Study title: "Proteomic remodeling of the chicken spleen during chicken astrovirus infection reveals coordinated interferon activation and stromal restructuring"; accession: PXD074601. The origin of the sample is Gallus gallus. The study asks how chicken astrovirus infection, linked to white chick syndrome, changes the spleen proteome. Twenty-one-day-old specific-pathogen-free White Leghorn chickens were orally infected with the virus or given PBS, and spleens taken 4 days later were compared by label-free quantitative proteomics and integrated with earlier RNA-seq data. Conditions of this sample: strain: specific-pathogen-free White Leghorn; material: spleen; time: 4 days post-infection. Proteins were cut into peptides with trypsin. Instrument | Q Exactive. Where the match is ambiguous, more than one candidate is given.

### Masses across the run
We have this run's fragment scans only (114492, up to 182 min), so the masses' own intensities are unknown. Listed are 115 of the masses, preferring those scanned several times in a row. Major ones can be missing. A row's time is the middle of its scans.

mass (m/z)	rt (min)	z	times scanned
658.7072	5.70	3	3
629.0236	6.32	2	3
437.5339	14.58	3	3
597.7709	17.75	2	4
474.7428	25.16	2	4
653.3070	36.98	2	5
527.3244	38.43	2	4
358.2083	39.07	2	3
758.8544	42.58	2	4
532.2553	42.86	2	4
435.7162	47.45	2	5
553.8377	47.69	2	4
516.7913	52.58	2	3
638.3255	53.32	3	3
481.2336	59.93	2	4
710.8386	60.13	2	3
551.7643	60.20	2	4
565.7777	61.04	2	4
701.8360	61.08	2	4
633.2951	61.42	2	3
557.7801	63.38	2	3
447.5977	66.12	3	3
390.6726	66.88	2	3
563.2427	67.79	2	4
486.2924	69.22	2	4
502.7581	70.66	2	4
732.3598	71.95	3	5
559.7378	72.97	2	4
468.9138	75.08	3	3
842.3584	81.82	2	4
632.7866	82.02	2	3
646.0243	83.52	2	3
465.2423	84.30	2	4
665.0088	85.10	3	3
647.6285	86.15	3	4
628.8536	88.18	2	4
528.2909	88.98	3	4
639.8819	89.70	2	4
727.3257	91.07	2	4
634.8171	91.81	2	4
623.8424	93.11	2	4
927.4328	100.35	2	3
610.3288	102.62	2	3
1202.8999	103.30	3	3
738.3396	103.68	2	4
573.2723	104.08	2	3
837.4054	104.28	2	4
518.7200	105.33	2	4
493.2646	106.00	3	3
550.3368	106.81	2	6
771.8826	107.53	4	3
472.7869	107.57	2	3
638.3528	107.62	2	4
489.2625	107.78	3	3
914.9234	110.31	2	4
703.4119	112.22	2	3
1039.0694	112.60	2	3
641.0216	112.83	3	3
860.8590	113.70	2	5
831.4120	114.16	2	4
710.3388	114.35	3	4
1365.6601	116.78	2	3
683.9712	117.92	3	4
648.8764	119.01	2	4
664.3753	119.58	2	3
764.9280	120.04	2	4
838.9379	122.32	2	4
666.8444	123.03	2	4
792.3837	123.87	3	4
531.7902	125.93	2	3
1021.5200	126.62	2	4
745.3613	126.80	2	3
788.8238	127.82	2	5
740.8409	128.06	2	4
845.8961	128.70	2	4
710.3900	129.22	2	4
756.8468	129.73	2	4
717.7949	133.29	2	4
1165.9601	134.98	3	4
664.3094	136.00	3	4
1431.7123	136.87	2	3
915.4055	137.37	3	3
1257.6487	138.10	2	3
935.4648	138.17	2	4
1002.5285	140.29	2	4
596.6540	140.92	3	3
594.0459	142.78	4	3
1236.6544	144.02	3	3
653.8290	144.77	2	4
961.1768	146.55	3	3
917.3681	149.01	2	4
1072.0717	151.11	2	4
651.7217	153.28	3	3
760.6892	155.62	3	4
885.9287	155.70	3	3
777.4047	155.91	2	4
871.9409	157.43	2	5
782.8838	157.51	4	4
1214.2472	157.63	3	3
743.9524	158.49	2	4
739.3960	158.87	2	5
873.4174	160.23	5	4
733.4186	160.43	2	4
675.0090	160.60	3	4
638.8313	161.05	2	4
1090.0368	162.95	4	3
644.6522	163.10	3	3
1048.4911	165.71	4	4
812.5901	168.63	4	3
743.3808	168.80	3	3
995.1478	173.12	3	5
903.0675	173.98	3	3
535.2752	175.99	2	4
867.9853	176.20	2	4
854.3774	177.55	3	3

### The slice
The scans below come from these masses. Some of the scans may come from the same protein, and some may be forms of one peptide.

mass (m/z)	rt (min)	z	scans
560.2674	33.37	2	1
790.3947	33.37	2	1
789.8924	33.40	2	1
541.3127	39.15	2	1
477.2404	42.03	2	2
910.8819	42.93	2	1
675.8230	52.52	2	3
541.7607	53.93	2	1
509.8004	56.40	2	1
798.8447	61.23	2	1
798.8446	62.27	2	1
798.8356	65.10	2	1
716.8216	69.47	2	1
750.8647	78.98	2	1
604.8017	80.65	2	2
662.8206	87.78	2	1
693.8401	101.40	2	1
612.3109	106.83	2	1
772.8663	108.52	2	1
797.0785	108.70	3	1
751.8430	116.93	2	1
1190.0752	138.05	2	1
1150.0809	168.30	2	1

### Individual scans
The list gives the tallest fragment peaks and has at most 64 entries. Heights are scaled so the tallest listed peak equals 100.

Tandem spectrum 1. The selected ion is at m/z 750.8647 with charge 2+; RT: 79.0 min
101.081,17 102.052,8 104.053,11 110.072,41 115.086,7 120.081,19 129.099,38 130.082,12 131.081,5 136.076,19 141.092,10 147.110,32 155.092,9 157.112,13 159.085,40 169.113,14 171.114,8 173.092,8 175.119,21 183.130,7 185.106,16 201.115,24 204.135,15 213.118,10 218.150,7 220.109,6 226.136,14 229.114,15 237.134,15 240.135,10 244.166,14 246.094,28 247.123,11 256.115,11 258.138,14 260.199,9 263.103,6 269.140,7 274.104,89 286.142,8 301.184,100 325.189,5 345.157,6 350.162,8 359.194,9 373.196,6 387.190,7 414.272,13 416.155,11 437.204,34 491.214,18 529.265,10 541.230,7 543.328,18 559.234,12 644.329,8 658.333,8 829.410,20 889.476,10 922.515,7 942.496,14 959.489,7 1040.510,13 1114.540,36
Call: TGDLGDINADDLPGK
Certainty: 99%
Fragment assignments:
a2 131.08
y2 204.14
b3 274.10
internal GDL 286.14
y3 301.18
a4 359.19
b4 387.19
y4 414.27
y10++ 529.27
b6-H2O 541.23
b6 559.23
y6 644.33
y8 829.41
y9 942.50
y11 1114.54

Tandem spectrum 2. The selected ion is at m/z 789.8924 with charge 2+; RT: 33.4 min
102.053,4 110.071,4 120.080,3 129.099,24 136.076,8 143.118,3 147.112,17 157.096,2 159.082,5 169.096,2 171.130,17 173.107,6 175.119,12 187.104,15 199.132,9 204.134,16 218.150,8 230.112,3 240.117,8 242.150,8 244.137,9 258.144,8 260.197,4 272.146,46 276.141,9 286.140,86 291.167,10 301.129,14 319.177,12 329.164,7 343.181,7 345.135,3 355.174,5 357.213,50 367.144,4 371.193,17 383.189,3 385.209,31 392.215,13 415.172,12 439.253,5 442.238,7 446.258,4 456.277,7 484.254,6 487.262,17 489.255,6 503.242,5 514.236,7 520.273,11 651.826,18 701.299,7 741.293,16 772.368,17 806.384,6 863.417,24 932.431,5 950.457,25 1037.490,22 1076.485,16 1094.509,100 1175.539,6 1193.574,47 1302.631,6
Call: IGDVVGSSGGTQQTSGK isolated at M+1
Certainty: 99%
Fragment assignments:
a2 143.12
y1 147.11
internal VG 157.10
y2 204.13
internal TQ 230.11
a3 258.14
b3 286.14
y3 291.17
a4 357.21
internal GDVV 371.19
b4 385.21
y4 392.22
y5-NH3 503.24
y5 520.27
y9 863.42
y10 950.46
y11 1037.49
y12-H2O 1076.49
y12 1094.51
y13 1193.57

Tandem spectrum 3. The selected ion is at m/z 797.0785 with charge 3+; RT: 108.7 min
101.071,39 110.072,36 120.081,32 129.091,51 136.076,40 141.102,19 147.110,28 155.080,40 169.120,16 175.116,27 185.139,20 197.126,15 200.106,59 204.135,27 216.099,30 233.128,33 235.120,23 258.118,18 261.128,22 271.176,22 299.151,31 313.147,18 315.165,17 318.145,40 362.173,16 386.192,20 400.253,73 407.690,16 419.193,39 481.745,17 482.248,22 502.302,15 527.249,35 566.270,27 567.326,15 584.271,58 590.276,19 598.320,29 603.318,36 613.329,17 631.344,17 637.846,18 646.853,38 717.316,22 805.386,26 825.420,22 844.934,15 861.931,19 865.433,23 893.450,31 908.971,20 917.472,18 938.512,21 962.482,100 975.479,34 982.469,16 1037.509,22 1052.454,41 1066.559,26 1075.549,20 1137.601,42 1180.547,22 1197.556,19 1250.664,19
Call: AGAVQEQQAQQLAQLEEHLAAR
Certainty: 90%
Fragment assignments:
a2 101.07
Imm-H 110.07
y1 175.12
b3 200.11
y5 567.33
y7 825.42
y15-NH3++ 844.93
b9-H2O 865.43
y16-NH3++ 908.97
y16++ 917.47
y8 938.51
y18-NH3++ 1037.51
y9 1066.56
y10 1137.60
y11 1250.66

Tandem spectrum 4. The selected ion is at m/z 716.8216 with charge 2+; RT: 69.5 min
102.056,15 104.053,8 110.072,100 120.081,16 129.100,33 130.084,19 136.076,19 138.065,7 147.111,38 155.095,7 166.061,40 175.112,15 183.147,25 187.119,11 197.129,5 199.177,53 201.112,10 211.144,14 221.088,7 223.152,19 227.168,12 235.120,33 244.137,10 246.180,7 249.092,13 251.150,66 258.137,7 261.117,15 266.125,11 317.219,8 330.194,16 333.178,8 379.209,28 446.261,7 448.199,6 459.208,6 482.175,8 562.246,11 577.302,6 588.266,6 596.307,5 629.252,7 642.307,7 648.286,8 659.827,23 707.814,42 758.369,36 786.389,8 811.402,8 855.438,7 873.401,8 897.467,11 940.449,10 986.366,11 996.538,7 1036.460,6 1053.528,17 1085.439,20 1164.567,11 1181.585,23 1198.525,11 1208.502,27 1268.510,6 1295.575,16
Call: HPIVNENFC[Methylthio]GEK
Certainty: 99%
Fragment assignments:
Imm-E 102.06
Imm-H 110.07
Imm-F 120.08
y1-NH3 130.08
y1 147.11
b2 235.12
b3-H2O 330.19
y3 333.18
y4 482.18
y5 629.25
y11++ 648.29
precursor-H2O++ 707.81
b7-H2O 786.39
y8 986.37
y9 1085.44
y10 1198.53
b11-H2O 1268.51
y11 1295.58
Further peaks fit a co-eluting peptide: IHQIEYAMEAVK, charge 2, m/z 716.37; its peaks: y2 246.18, b2 251.15, y3 317.22, b3 379.21, y4 446.26, y5 577.30, y7 811.40, b7 855.44, y8 940.45, y9 1053.53, y10 1181.59

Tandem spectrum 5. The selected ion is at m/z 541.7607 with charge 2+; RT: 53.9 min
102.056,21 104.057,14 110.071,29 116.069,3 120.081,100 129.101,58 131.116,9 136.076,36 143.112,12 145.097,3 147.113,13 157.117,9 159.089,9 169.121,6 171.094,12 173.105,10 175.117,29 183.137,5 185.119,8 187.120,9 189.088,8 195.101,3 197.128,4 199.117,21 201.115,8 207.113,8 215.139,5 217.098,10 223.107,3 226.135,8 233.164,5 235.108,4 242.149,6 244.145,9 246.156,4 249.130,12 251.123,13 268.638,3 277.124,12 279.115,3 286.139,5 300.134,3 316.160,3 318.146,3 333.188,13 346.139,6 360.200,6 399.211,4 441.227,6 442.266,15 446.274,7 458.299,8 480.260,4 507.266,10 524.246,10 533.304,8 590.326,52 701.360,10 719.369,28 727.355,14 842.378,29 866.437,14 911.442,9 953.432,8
Call: ESFEGSISAR
Certainty: 99%
Fragment assignments:
a1 102.06
Imm-F 120.08
y1 175.12
a2 189.09
y2 246.16
y3-NH3 316.16
y3 333.19
b3-H2O 346.14
y4 446.27
y5 533.30
y6 590.33
y7-H2O 701.36
y7 719.37
y8 866.44

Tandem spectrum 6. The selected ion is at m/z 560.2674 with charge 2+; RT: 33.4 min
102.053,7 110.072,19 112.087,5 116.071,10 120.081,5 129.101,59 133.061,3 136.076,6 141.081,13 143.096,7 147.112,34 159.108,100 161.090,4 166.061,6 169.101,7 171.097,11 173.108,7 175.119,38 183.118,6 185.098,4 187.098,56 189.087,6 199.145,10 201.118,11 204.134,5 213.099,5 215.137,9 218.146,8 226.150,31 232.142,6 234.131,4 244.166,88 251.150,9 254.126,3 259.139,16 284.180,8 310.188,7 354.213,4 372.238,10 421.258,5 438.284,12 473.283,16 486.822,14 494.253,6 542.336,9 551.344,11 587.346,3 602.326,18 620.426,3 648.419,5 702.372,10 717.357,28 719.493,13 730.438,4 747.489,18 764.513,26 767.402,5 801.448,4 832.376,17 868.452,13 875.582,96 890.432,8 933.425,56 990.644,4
Call: SVTDDEGLQR
Certainty: 99%
Fragment assignments:
Imm-R-NH3 112.09
y1 175.12
y4 473.28
y5 602.33
y6 717.36
y7 832.38
y8 933.43

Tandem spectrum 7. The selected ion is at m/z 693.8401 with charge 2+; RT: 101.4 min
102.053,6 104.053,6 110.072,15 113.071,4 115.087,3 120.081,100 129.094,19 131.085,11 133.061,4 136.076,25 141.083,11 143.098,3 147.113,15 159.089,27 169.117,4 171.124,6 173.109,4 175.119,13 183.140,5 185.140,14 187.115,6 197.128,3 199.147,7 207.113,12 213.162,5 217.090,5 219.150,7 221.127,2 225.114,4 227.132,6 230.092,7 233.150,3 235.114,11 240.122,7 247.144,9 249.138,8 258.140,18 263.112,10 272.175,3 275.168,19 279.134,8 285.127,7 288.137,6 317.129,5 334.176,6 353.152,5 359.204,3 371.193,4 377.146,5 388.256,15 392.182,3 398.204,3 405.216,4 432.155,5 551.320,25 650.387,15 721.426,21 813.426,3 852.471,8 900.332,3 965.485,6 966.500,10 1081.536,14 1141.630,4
Call: ASFDNMAVYLQK
Certainty: 99%
Fragment assignments:
Imm-M 104.05
Imm-F 120.08
Imm-Y 136.08
y1 147.11
y2 275.17
b3-H2O 288.14
internal NMA 317.13
internal AVY 334.18
internal FDN 377.15
y3 388.26
internal YLQ 405.22
internal DNMA 432.16
y4 551.32
y5 650.39
y6 721.43
y7 852.47
y8 966.50
y9 1081.54

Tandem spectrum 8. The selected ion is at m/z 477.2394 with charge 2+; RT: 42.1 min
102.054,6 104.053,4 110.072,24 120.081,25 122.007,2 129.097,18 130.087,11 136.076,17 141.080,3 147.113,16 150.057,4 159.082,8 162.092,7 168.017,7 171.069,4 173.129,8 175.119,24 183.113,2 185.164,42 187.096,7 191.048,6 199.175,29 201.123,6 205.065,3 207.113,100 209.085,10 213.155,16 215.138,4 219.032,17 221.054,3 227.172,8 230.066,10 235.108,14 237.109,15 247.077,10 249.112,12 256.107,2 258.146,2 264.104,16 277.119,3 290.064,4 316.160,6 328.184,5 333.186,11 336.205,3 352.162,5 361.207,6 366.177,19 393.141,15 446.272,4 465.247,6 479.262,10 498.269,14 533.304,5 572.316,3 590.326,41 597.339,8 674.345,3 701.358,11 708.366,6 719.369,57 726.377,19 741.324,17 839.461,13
Against scan 5, this peptide measures about 129.04 Da lighter. Shared peaks include scan 5's y1, y3, y4, y5, y6 and y7.
Call: SFEGSISAR
Certainty: 99%
Fragment assignments:
Imm-E 102.05
Imm-F 120.08
y1 175.12
a2 207.11
b2 235.11
internal GSI 258.15
y3-NH3 316.16
y3 333.19
y4 446.27
y5 533.30
y6-H2O 572.32
y6 590.33
y7-H2O 701.36
y7 719.37

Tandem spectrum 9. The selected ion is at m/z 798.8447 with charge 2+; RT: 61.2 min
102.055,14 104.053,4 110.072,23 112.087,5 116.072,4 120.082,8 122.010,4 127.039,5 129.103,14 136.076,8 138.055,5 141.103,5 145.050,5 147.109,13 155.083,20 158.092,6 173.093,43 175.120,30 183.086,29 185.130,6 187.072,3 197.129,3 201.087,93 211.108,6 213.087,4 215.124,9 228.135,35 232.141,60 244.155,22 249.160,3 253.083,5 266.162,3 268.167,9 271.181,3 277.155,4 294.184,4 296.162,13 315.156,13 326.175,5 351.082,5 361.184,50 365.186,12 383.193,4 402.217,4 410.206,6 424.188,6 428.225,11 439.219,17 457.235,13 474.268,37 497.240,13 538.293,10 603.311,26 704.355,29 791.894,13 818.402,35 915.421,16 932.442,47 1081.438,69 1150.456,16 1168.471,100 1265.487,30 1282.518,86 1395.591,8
Call: EALNSC[Methylthio]NNTEIEGR isolated at M+1
Certainty: 99%
Fragment assignments:
a1 102.06
Imm-R-NH3 112.09
y1-NH3 158.09
a2 173.09
y1 175.12
internal AL 185.13
internal EG 187.07
b2 201.09
internal LN 228.14
y2 232.14
b3-H2O 296.16
internal NSC[Methylthio] 351.08
y3 361.18
b4-H2O 410.21
y4-NH3 457.24
y4 474.27
b5-H2O 497.24
y5 603.31
y6 704.36
y7 818.40
y8-NH3 915.42
y8 932.44
y9 1081.44
y10-H2O 1150.46
y10 1168.47
y11-NH3 1265.49
y11 1282.52
y12 1395.59

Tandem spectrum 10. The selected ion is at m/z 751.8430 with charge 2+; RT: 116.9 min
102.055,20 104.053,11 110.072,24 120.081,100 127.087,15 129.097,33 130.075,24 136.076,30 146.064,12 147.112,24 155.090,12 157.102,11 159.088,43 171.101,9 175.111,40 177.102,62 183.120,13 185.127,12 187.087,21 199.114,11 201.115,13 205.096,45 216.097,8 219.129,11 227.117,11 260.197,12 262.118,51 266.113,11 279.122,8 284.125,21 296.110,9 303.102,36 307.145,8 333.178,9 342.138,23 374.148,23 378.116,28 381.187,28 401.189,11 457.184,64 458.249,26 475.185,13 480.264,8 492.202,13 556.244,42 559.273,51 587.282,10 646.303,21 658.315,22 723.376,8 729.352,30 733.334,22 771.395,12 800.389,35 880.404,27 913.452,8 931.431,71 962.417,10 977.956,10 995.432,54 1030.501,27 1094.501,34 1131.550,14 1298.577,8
Call: GFGFVDFSSPEDAK
Certainty: 99%
Fragment assignments:
Imm-E 102.06
Imm-F 120.08
y1 147.11
a2 177.10
b2-H2O 187.09
b2 205.10
b3 262.12
y3 333.18
y5 559.27
y6 646.30
y7 733.33
y8 880.40
y9 995.43
y10 1094.50
y12 1298.58

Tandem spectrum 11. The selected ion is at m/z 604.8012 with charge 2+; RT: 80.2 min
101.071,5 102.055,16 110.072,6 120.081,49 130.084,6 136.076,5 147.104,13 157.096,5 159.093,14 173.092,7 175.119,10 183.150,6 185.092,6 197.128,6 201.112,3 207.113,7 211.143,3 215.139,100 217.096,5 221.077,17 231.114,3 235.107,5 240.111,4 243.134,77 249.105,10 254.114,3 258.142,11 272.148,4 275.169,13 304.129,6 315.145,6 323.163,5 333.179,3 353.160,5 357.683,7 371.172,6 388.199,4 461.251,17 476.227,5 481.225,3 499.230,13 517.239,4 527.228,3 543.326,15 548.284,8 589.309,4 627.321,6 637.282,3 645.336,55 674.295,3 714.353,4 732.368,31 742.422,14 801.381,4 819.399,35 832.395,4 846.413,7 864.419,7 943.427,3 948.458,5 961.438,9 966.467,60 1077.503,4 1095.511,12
Call: LEFSSPSWQK
Certainty: 99%
Fragment assignments:
Imm-Q 101.07
Imm-E 102.06
Imm-F 120.08
y1-NH3 130.08
internal SP-CO 157.10
Imm-W 159.09
internal SP 185.09
internal FS-CO 207.11
a2 215.14
internal FS-H2O 217.10
internal FS 235.11
b2 243.13
y2-NH3 258.14
y2 275.17
internal WQ 315.15
internal PSW-H2O 353.16
y6-H2O++ 357.68
internal PSW 371.17
y3 461.25
internal PSWQ 499.23
y4 548.28
y5-H2O 627.32
y5 645.34
y6-H2O 714.35
y6 732.37
y7 819.40
y8-H2O 948.46
y8 966.47
y9-H2O 1077.50
y9 1095.51

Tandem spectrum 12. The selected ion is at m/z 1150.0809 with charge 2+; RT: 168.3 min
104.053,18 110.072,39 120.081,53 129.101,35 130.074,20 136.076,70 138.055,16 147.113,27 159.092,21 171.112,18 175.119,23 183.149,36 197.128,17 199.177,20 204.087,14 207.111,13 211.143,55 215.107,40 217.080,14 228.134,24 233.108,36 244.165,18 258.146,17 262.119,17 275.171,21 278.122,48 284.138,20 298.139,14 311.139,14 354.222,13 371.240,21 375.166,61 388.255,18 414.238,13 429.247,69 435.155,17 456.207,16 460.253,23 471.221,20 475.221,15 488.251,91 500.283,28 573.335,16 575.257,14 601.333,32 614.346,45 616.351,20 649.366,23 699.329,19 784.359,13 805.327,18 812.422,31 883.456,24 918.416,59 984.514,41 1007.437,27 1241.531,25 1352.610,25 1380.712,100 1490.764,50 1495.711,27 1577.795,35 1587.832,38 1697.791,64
Call: LPYNISDDPWLTAYNFLQK isolated at M+1
Certainty: 99%
Fragment assignments:
Imm-F 120.08
y1-H2O 129.10
Imm-Y 136.08
y1 147.11
Imm-W 159.09
a2 183.15
b2 211.14
internal NI 228.13
y2-NH3 258.15
internal NF 262.12
y2 275.17
internal PW 284.14
internal PYN 375.17
y3 388.26
a4 460.25
b4-NH3 471.22
b4 488.25
a5 573.34
b5 601.33
y5 649.37
y6 812.42
y7 883.46
b8 918.42
y8 984.51
y11 1380.71
y14 1697.79

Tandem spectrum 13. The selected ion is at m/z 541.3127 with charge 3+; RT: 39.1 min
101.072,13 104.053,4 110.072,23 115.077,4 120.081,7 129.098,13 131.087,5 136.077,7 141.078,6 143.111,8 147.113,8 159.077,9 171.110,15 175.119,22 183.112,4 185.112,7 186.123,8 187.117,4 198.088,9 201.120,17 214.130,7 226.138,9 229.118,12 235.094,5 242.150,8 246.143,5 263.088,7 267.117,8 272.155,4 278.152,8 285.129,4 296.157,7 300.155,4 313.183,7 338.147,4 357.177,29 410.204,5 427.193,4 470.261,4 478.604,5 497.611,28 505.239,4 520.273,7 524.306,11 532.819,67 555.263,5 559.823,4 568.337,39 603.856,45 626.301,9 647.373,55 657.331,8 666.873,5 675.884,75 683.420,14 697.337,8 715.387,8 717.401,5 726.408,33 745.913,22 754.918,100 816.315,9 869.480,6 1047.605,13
Call: not identified

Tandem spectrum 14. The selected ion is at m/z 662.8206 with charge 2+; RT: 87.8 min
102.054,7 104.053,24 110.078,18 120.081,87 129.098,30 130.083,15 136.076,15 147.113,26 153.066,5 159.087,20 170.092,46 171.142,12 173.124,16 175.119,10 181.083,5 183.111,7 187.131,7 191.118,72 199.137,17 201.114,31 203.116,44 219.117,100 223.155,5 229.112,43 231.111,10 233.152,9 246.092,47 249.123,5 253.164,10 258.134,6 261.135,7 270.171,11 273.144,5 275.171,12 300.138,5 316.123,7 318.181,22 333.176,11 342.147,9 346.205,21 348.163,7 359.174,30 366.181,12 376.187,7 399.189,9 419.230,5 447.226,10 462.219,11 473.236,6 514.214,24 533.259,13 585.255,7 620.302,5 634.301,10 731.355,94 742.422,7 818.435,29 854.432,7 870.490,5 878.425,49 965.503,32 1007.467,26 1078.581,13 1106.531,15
Call: AFVEFPTAEDAK
Certainty: 90%
Fragment assignments:
Imm-E 102.05
Imm-F 120.08
y1 147.11
a2 191.12
b3 318.18
y3 333.18
y7++ 366.18
internal FVE 376.19
internal PTAE 399.19
a4 419.23
b4 447.23
y4 462.22
internal VEFP 473.24
internal PTAED 514.21
y5 533.26
internal PTAEDA 585.26
y6 634.30
y7 731.36
y8 878.43
y9 1007.47
y10 1106.53

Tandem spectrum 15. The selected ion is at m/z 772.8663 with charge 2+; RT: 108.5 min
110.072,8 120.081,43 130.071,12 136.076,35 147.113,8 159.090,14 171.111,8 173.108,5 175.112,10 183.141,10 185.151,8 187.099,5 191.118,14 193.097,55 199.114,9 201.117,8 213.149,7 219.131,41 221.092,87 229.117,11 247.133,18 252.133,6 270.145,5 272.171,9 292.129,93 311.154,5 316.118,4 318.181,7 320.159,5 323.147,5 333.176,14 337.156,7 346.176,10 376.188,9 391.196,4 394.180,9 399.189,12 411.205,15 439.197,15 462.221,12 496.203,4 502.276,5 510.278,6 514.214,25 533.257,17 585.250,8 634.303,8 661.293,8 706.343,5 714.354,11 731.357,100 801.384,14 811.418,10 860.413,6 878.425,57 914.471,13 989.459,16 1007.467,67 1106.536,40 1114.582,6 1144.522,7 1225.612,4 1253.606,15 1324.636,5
Relative to scan 14, this peptide measures about 220.09 Da heavier. The peaks in common include scan 14's y3, y4, y5, y6, y7, y8, y9 and y10.
Call: GYAFVEFPTAEDAK
Certainty: 99%
Fragment assignments:
Imm-F 120.08
Imm-Y 136.08
y1 147.11
a2 193.10
b2 221.09
internal VE 229.12
internal PTA-H2O 252.13
internal PTA 270.15
b3 292.13
internal AFV 318.18
y3 333.18
internal FPT 346.18
internal FVE 376.19
internal PTAE 399.19
a4 411.21
b4 439.20
y4 462.22
internal PTAED 514.21
y5 533.26
internal PTAEDA 585.25
y6 634.30
y7 731.36
y8-H2O 860.41
y8 878.43
y9-H2O 989.46
y9 1007.47
y10 1106.54
y11 1253.61
y12 1324.64

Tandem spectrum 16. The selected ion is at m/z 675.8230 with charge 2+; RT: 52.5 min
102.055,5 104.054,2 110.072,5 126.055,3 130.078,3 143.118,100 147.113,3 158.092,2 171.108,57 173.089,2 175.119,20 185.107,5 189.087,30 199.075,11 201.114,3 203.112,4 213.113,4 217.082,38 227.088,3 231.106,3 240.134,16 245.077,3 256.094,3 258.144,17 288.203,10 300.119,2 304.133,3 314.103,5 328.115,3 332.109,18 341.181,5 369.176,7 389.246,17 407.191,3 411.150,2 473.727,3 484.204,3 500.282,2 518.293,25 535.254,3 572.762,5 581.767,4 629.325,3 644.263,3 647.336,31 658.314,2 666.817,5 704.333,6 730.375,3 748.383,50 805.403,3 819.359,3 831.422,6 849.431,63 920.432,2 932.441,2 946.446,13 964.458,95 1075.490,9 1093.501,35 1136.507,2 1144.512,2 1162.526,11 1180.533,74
Call: GLSEDTTEETLR
Certainty: 99%
Fragment assignments:
Imm-E 102.06
a2 143.12
y1-NH3 158.09
y1 175.12
internal SE-CO 189.09
internal SE 217.08
b3-H2O 240.13
internal ED 245.08
b3 258.14
y2 288.20
internal SED 332.11
b4-H2O 369.18
y3 389.25
y8-H2O++ 473.73
b5-H2O 484.20
y4-H2O 500.28
y4 518.29
y10-H2O++ 581.77
y5-H2O 629.33
y5 647.34
precursor-H2O++ 666.82
y6-H2O 730.38
y6 748.38
y7-H2O 831.42
y7 849.43
y8-H2O 946.45
y8 964.46
y9-H2O 1075.49
y9 1093.50
y10-H2O 1162.53
y10 1180.53

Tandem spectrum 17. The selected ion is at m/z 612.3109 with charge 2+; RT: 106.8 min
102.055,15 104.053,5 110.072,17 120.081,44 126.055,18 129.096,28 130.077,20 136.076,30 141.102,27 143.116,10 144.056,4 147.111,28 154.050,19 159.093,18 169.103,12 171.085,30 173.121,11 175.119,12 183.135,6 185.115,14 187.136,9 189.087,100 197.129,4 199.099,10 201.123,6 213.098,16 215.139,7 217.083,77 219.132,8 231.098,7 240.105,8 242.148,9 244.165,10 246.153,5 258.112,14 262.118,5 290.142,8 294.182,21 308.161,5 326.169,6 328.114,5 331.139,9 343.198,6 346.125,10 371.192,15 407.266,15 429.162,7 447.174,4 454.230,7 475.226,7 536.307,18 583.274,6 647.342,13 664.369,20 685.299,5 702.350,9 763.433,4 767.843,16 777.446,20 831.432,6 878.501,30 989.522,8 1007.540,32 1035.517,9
Call: SEETLQELFK
Certainty: 99%
Fragment assignments:
Imm-E 102.06
Imm-F 120.08
y1 147.11
a2 189.09
internal TL-H2O 197.13
internal TL 215.14
b2 217.08
internal ET 231.10
internal LQ 242.15
y2 294.18
b3-H2O 328.11
internal TLQ 343.20
b3 346.13
internal LQE 371.19
y3 407.27
b4-H2O 429.16
b4 447.17
y4 536.31
y5-NH3 647.34
y5 664.37
y6 777.45
y7 878.50
y8-H2O 989.52
y8 1007.54

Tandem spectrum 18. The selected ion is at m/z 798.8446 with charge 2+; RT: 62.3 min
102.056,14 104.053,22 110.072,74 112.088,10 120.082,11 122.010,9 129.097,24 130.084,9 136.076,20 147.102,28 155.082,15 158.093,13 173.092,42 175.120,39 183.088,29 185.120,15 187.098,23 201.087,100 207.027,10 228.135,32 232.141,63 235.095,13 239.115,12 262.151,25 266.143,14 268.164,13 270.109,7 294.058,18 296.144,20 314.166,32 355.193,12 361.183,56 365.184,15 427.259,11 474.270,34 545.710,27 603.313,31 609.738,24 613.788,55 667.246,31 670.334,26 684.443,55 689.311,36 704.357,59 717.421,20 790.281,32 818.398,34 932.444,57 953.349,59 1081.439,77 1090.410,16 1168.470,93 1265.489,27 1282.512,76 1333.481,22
Call: EALNSC[Methylthio]NNTEIEGR isolated at M+1
Certainty: 99%
Fragment assignments:
a1 102.06
Imm-R-NH3 112.09
y1-NH3 158.09
a2 173.09
y1 175.12
b2 201.09
internal LN 228.14
y2 232.14
b3 314.17
y3 361.18
y4 474.27
y5 603.31
y6 704.36
y7 818.40
y8 932.44
y9 1081.44
y10 1168.47
y11-NH3 1265.49
y11 1282.51

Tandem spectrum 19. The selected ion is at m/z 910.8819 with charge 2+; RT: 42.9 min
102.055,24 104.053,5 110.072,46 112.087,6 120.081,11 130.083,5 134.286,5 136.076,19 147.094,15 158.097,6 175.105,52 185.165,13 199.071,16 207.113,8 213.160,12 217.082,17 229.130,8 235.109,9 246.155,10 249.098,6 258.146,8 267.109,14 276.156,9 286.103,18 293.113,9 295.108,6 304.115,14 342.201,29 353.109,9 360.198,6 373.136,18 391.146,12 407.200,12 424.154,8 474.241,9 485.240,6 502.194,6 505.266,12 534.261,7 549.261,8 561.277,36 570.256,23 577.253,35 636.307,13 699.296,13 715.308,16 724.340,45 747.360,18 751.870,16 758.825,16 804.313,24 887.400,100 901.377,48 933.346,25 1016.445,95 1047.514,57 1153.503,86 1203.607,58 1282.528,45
Call: SSESFEHEYYSNNAR isolated at M+1
Certainty: 99%
Fragment assignments:
Imm-E 102.06
Imm-H 110.07
Imm-R-NH3 112.09
Imm-F 120.08
Imm-Y 136.08
internal SE-H2O 199.07
internal SF-CO 207.11
internal SE 217.08
y2-NH3 229.13
internal SF 235.11
y2 246.16
internal EH-H2O 249.10
internal EH 267.11
b3-H2O 286.10
internal EY 293.11
b3 304.12
y3 360.20
b4-H2O 373.14
b4 391.15
y4 474.24
y5 561.28
y9++ 577.25
y11++ 715.31
y6 724.34
y12++ 758.83
b7 804.31
y7 887.40
precursor-H2O++ 901.38
b8 933.35
y8 1016.45
y9 1153.50
y10 1282.53

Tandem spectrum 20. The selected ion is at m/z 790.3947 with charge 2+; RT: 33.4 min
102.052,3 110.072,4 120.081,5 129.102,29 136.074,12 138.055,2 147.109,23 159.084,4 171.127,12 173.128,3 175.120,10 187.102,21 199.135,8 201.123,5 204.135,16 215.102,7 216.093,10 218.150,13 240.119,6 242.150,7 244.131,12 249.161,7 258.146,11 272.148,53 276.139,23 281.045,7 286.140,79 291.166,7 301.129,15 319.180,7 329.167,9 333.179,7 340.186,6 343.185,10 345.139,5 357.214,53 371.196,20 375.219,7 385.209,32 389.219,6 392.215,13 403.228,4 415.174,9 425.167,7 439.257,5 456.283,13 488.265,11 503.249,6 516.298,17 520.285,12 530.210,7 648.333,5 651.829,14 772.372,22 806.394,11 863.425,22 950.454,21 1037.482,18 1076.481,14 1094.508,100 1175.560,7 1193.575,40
Call: IGDVVGSSGGTQQTSGK isolated at M+2
Certainty: 99%
Fragment assignments:
y1-H2O 129.10
y2 204.14
internal DV 215.10
internal VGS 244.13
a3 258.15
b3 286.14
y3 291.17
a4 357.21
b4 385.21
y4 392.22
y5-NH3 503.25
y6 648.33
y8 806.39
y9 863.43
y10 950.45
y11 1037.48
y12 1094.51
y13-H2O 1175.56
y13 1193.58

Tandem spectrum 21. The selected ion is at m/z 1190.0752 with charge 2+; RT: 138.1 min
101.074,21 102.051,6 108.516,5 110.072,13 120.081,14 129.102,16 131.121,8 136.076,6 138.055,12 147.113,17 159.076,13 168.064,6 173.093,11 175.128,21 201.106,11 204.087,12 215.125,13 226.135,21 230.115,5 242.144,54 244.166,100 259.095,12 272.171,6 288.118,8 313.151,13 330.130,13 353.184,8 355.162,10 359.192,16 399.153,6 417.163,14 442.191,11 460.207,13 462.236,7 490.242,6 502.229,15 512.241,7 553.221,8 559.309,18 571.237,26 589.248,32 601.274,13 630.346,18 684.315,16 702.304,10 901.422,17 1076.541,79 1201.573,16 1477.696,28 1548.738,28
Call: TASAEEIQAFENELSQASIDPK isolated at M+1
Certainty: 90%
Fragment assignments:
Imm-F 120.08
y1-H2O 129.10
y1 147.11
internal AS 159.08
b2 173.09
internal ASA 230.12
y2 244.17
internal SAE 288.12
b4-H2O 313.15
internal AEE 330.13
y3 359.19
internal SAEE 417.16
b5-H2O 442.19
b5 460.21
y5 559.31
b6-H2O 571.24
b6 589.25
y6 630.35
b7-H2O 684.32
b9 901.42
y13 1477.70
y14 1548.74

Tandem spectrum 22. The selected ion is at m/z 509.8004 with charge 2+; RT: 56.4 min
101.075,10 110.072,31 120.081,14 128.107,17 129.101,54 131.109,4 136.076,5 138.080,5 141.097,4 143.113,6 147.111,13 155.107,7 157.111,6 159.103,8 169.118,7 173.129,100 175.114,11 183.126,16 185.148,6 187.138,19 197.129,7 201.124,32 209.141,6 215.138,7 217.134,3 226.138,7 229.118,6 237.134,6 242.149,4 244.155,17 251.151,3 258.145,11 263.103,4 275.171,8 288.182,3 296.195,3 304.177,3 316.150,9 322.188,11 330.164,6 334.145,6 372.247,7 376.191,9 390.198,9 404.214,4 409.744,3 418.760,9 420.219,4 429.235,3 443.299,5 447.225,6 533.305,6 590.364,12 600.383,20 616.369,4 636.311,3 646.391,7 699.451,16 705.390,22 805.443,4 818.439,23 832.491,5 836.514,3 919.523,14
Call: VTLDFAKPK
Certainty: 90%
Fragment assignments:
Imm-F 120.08
y1-H2O 129.10
y1 147.11
a2 173.13
b2 201.12
b3-H2O 296.20
internal TLD 330.16
y7++ 409.74
b4 429.24
y4 443.30
internal LDFA 447.23
y5 590.36
y6 705.39
y8 919.52

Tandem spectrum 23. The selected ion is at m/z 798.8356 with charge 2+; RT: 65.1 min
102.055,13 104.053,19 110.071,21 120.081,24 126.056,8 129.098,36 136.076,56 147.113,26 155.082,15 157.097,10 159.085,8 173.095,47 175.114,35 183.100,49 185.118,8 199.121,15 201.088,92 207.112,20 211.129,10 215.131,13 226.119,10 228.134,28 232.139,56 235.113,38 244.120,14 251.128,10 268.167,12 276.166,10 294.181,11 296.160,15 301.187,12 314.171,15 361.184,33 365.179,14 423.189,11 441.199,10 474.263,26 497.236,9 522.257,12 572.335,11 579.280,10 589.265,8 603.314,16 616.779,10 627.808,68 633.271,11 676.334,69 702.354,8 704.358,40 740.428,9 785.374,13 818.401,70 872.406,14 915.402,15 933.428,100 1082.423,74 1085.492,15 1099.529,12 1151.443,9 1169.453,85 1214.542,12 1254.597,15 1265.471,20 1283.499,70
Call: EALNSC[Methylthio]N[Deamidated]NTEIEGR
Certainty: 95%
Fragment assignments:
a1 102.06
a2 173.10
b2 201.09
internal LN 228.13
y2 232.14
b3-H2O 296.16
b3 314.17
y3 361.18
y4 474.26
b5-H2O 497.24
y5 603.31
y6 704.36
y7 818.40
y8 933.43
y9 1082.42
y10-H2O 1151.44
y10 1169.45
y11 1283.50

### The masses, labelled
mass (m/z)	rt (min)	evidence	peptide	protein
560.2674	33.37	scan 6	SVTDDEGLQR	WDR4
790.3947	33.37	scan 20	IGDVVGSSGGTQQTSGK isolated at M+2	PLAA
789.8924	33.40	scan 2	IGDVVGSSGGTQQTSGK isolated at M+1	PLAA
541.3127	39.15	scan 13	unknown	-
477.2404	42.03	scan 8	SFEGSISAR	NCL
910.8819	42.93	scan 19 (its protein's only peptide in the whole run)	SSESFEHEYYSNNAR isolated at M+1	RRM domain-containing protein (Q5ZK78) (rests on one peptide)
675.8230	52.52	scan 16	GLSEDTTEETLR	NCL
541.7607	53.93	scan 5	ESFEGSISAR	NCL
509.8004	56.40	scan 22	VTLDFAKPK	NCL
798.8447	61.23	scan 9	EALNSC[Methylthio]NNTEIEGR isolated at M+1	NCL
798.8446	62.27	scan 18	EALNSC[Methylthio]NNTEIEGR isolated at M+1	NCL
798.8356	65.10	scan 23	EALNSC[Methylthio]N[Deamidated]NTEIEGR	NCL
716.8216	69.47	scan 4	HPIVNENFC[Methylthio]GEK	PLAA
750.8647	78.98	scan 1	TGDLGDINADDLPGK	PLAA
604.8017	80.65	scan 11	LEFSSPSWQK	NCL
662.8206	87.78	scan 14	AFVEFPTAEDAK	NCL
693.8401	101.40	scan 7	ASFDNMAVYLQK	WDR4
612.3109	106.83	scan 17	SEETLQELFK	NCL
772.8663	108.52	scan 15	GYAFVEFPTAEDAK	NCL
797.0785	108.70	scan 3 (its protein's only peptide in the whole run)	AGAVQEQQAQQLAQLEEHLAAR	CROCC (rests on one peptide)
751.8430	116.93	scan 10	GFGFVDFSSPEDAK	NCL
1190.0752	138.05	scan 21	TASAEEIQAFENELSQASIDPK isolated at M+1	PLAA
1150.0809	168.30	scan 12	LPYNISDDPWLTAYNFLQK isolated at M+1	PLAA

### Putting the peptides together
- Scans 1, 2, 4, 12, 20 and 21: 5 peptides of Phospholipase A-2-activating protein (PLAA, A0A8V0XVG5). These scans cover residues 354-390, 427-443, 468-486 and 672-683 of its 844 residues.
- Scans 5, 8, 9, 10, 11, 14, 15, 16, 17, 18, 22 and 23: 10 peptides of Nucleolin (NCL, P15771). These scans cover residues 473-482, 499-526, 530-539, 559-580, 592-605 and 621-629 of its 694 residues.
- Scans 6 and 7: 2 peptides of WD repeat domain 4 (WDR4, A0A8V0Y3X8). These scans cover residues 336-345 and 373-384 of its 425 residues.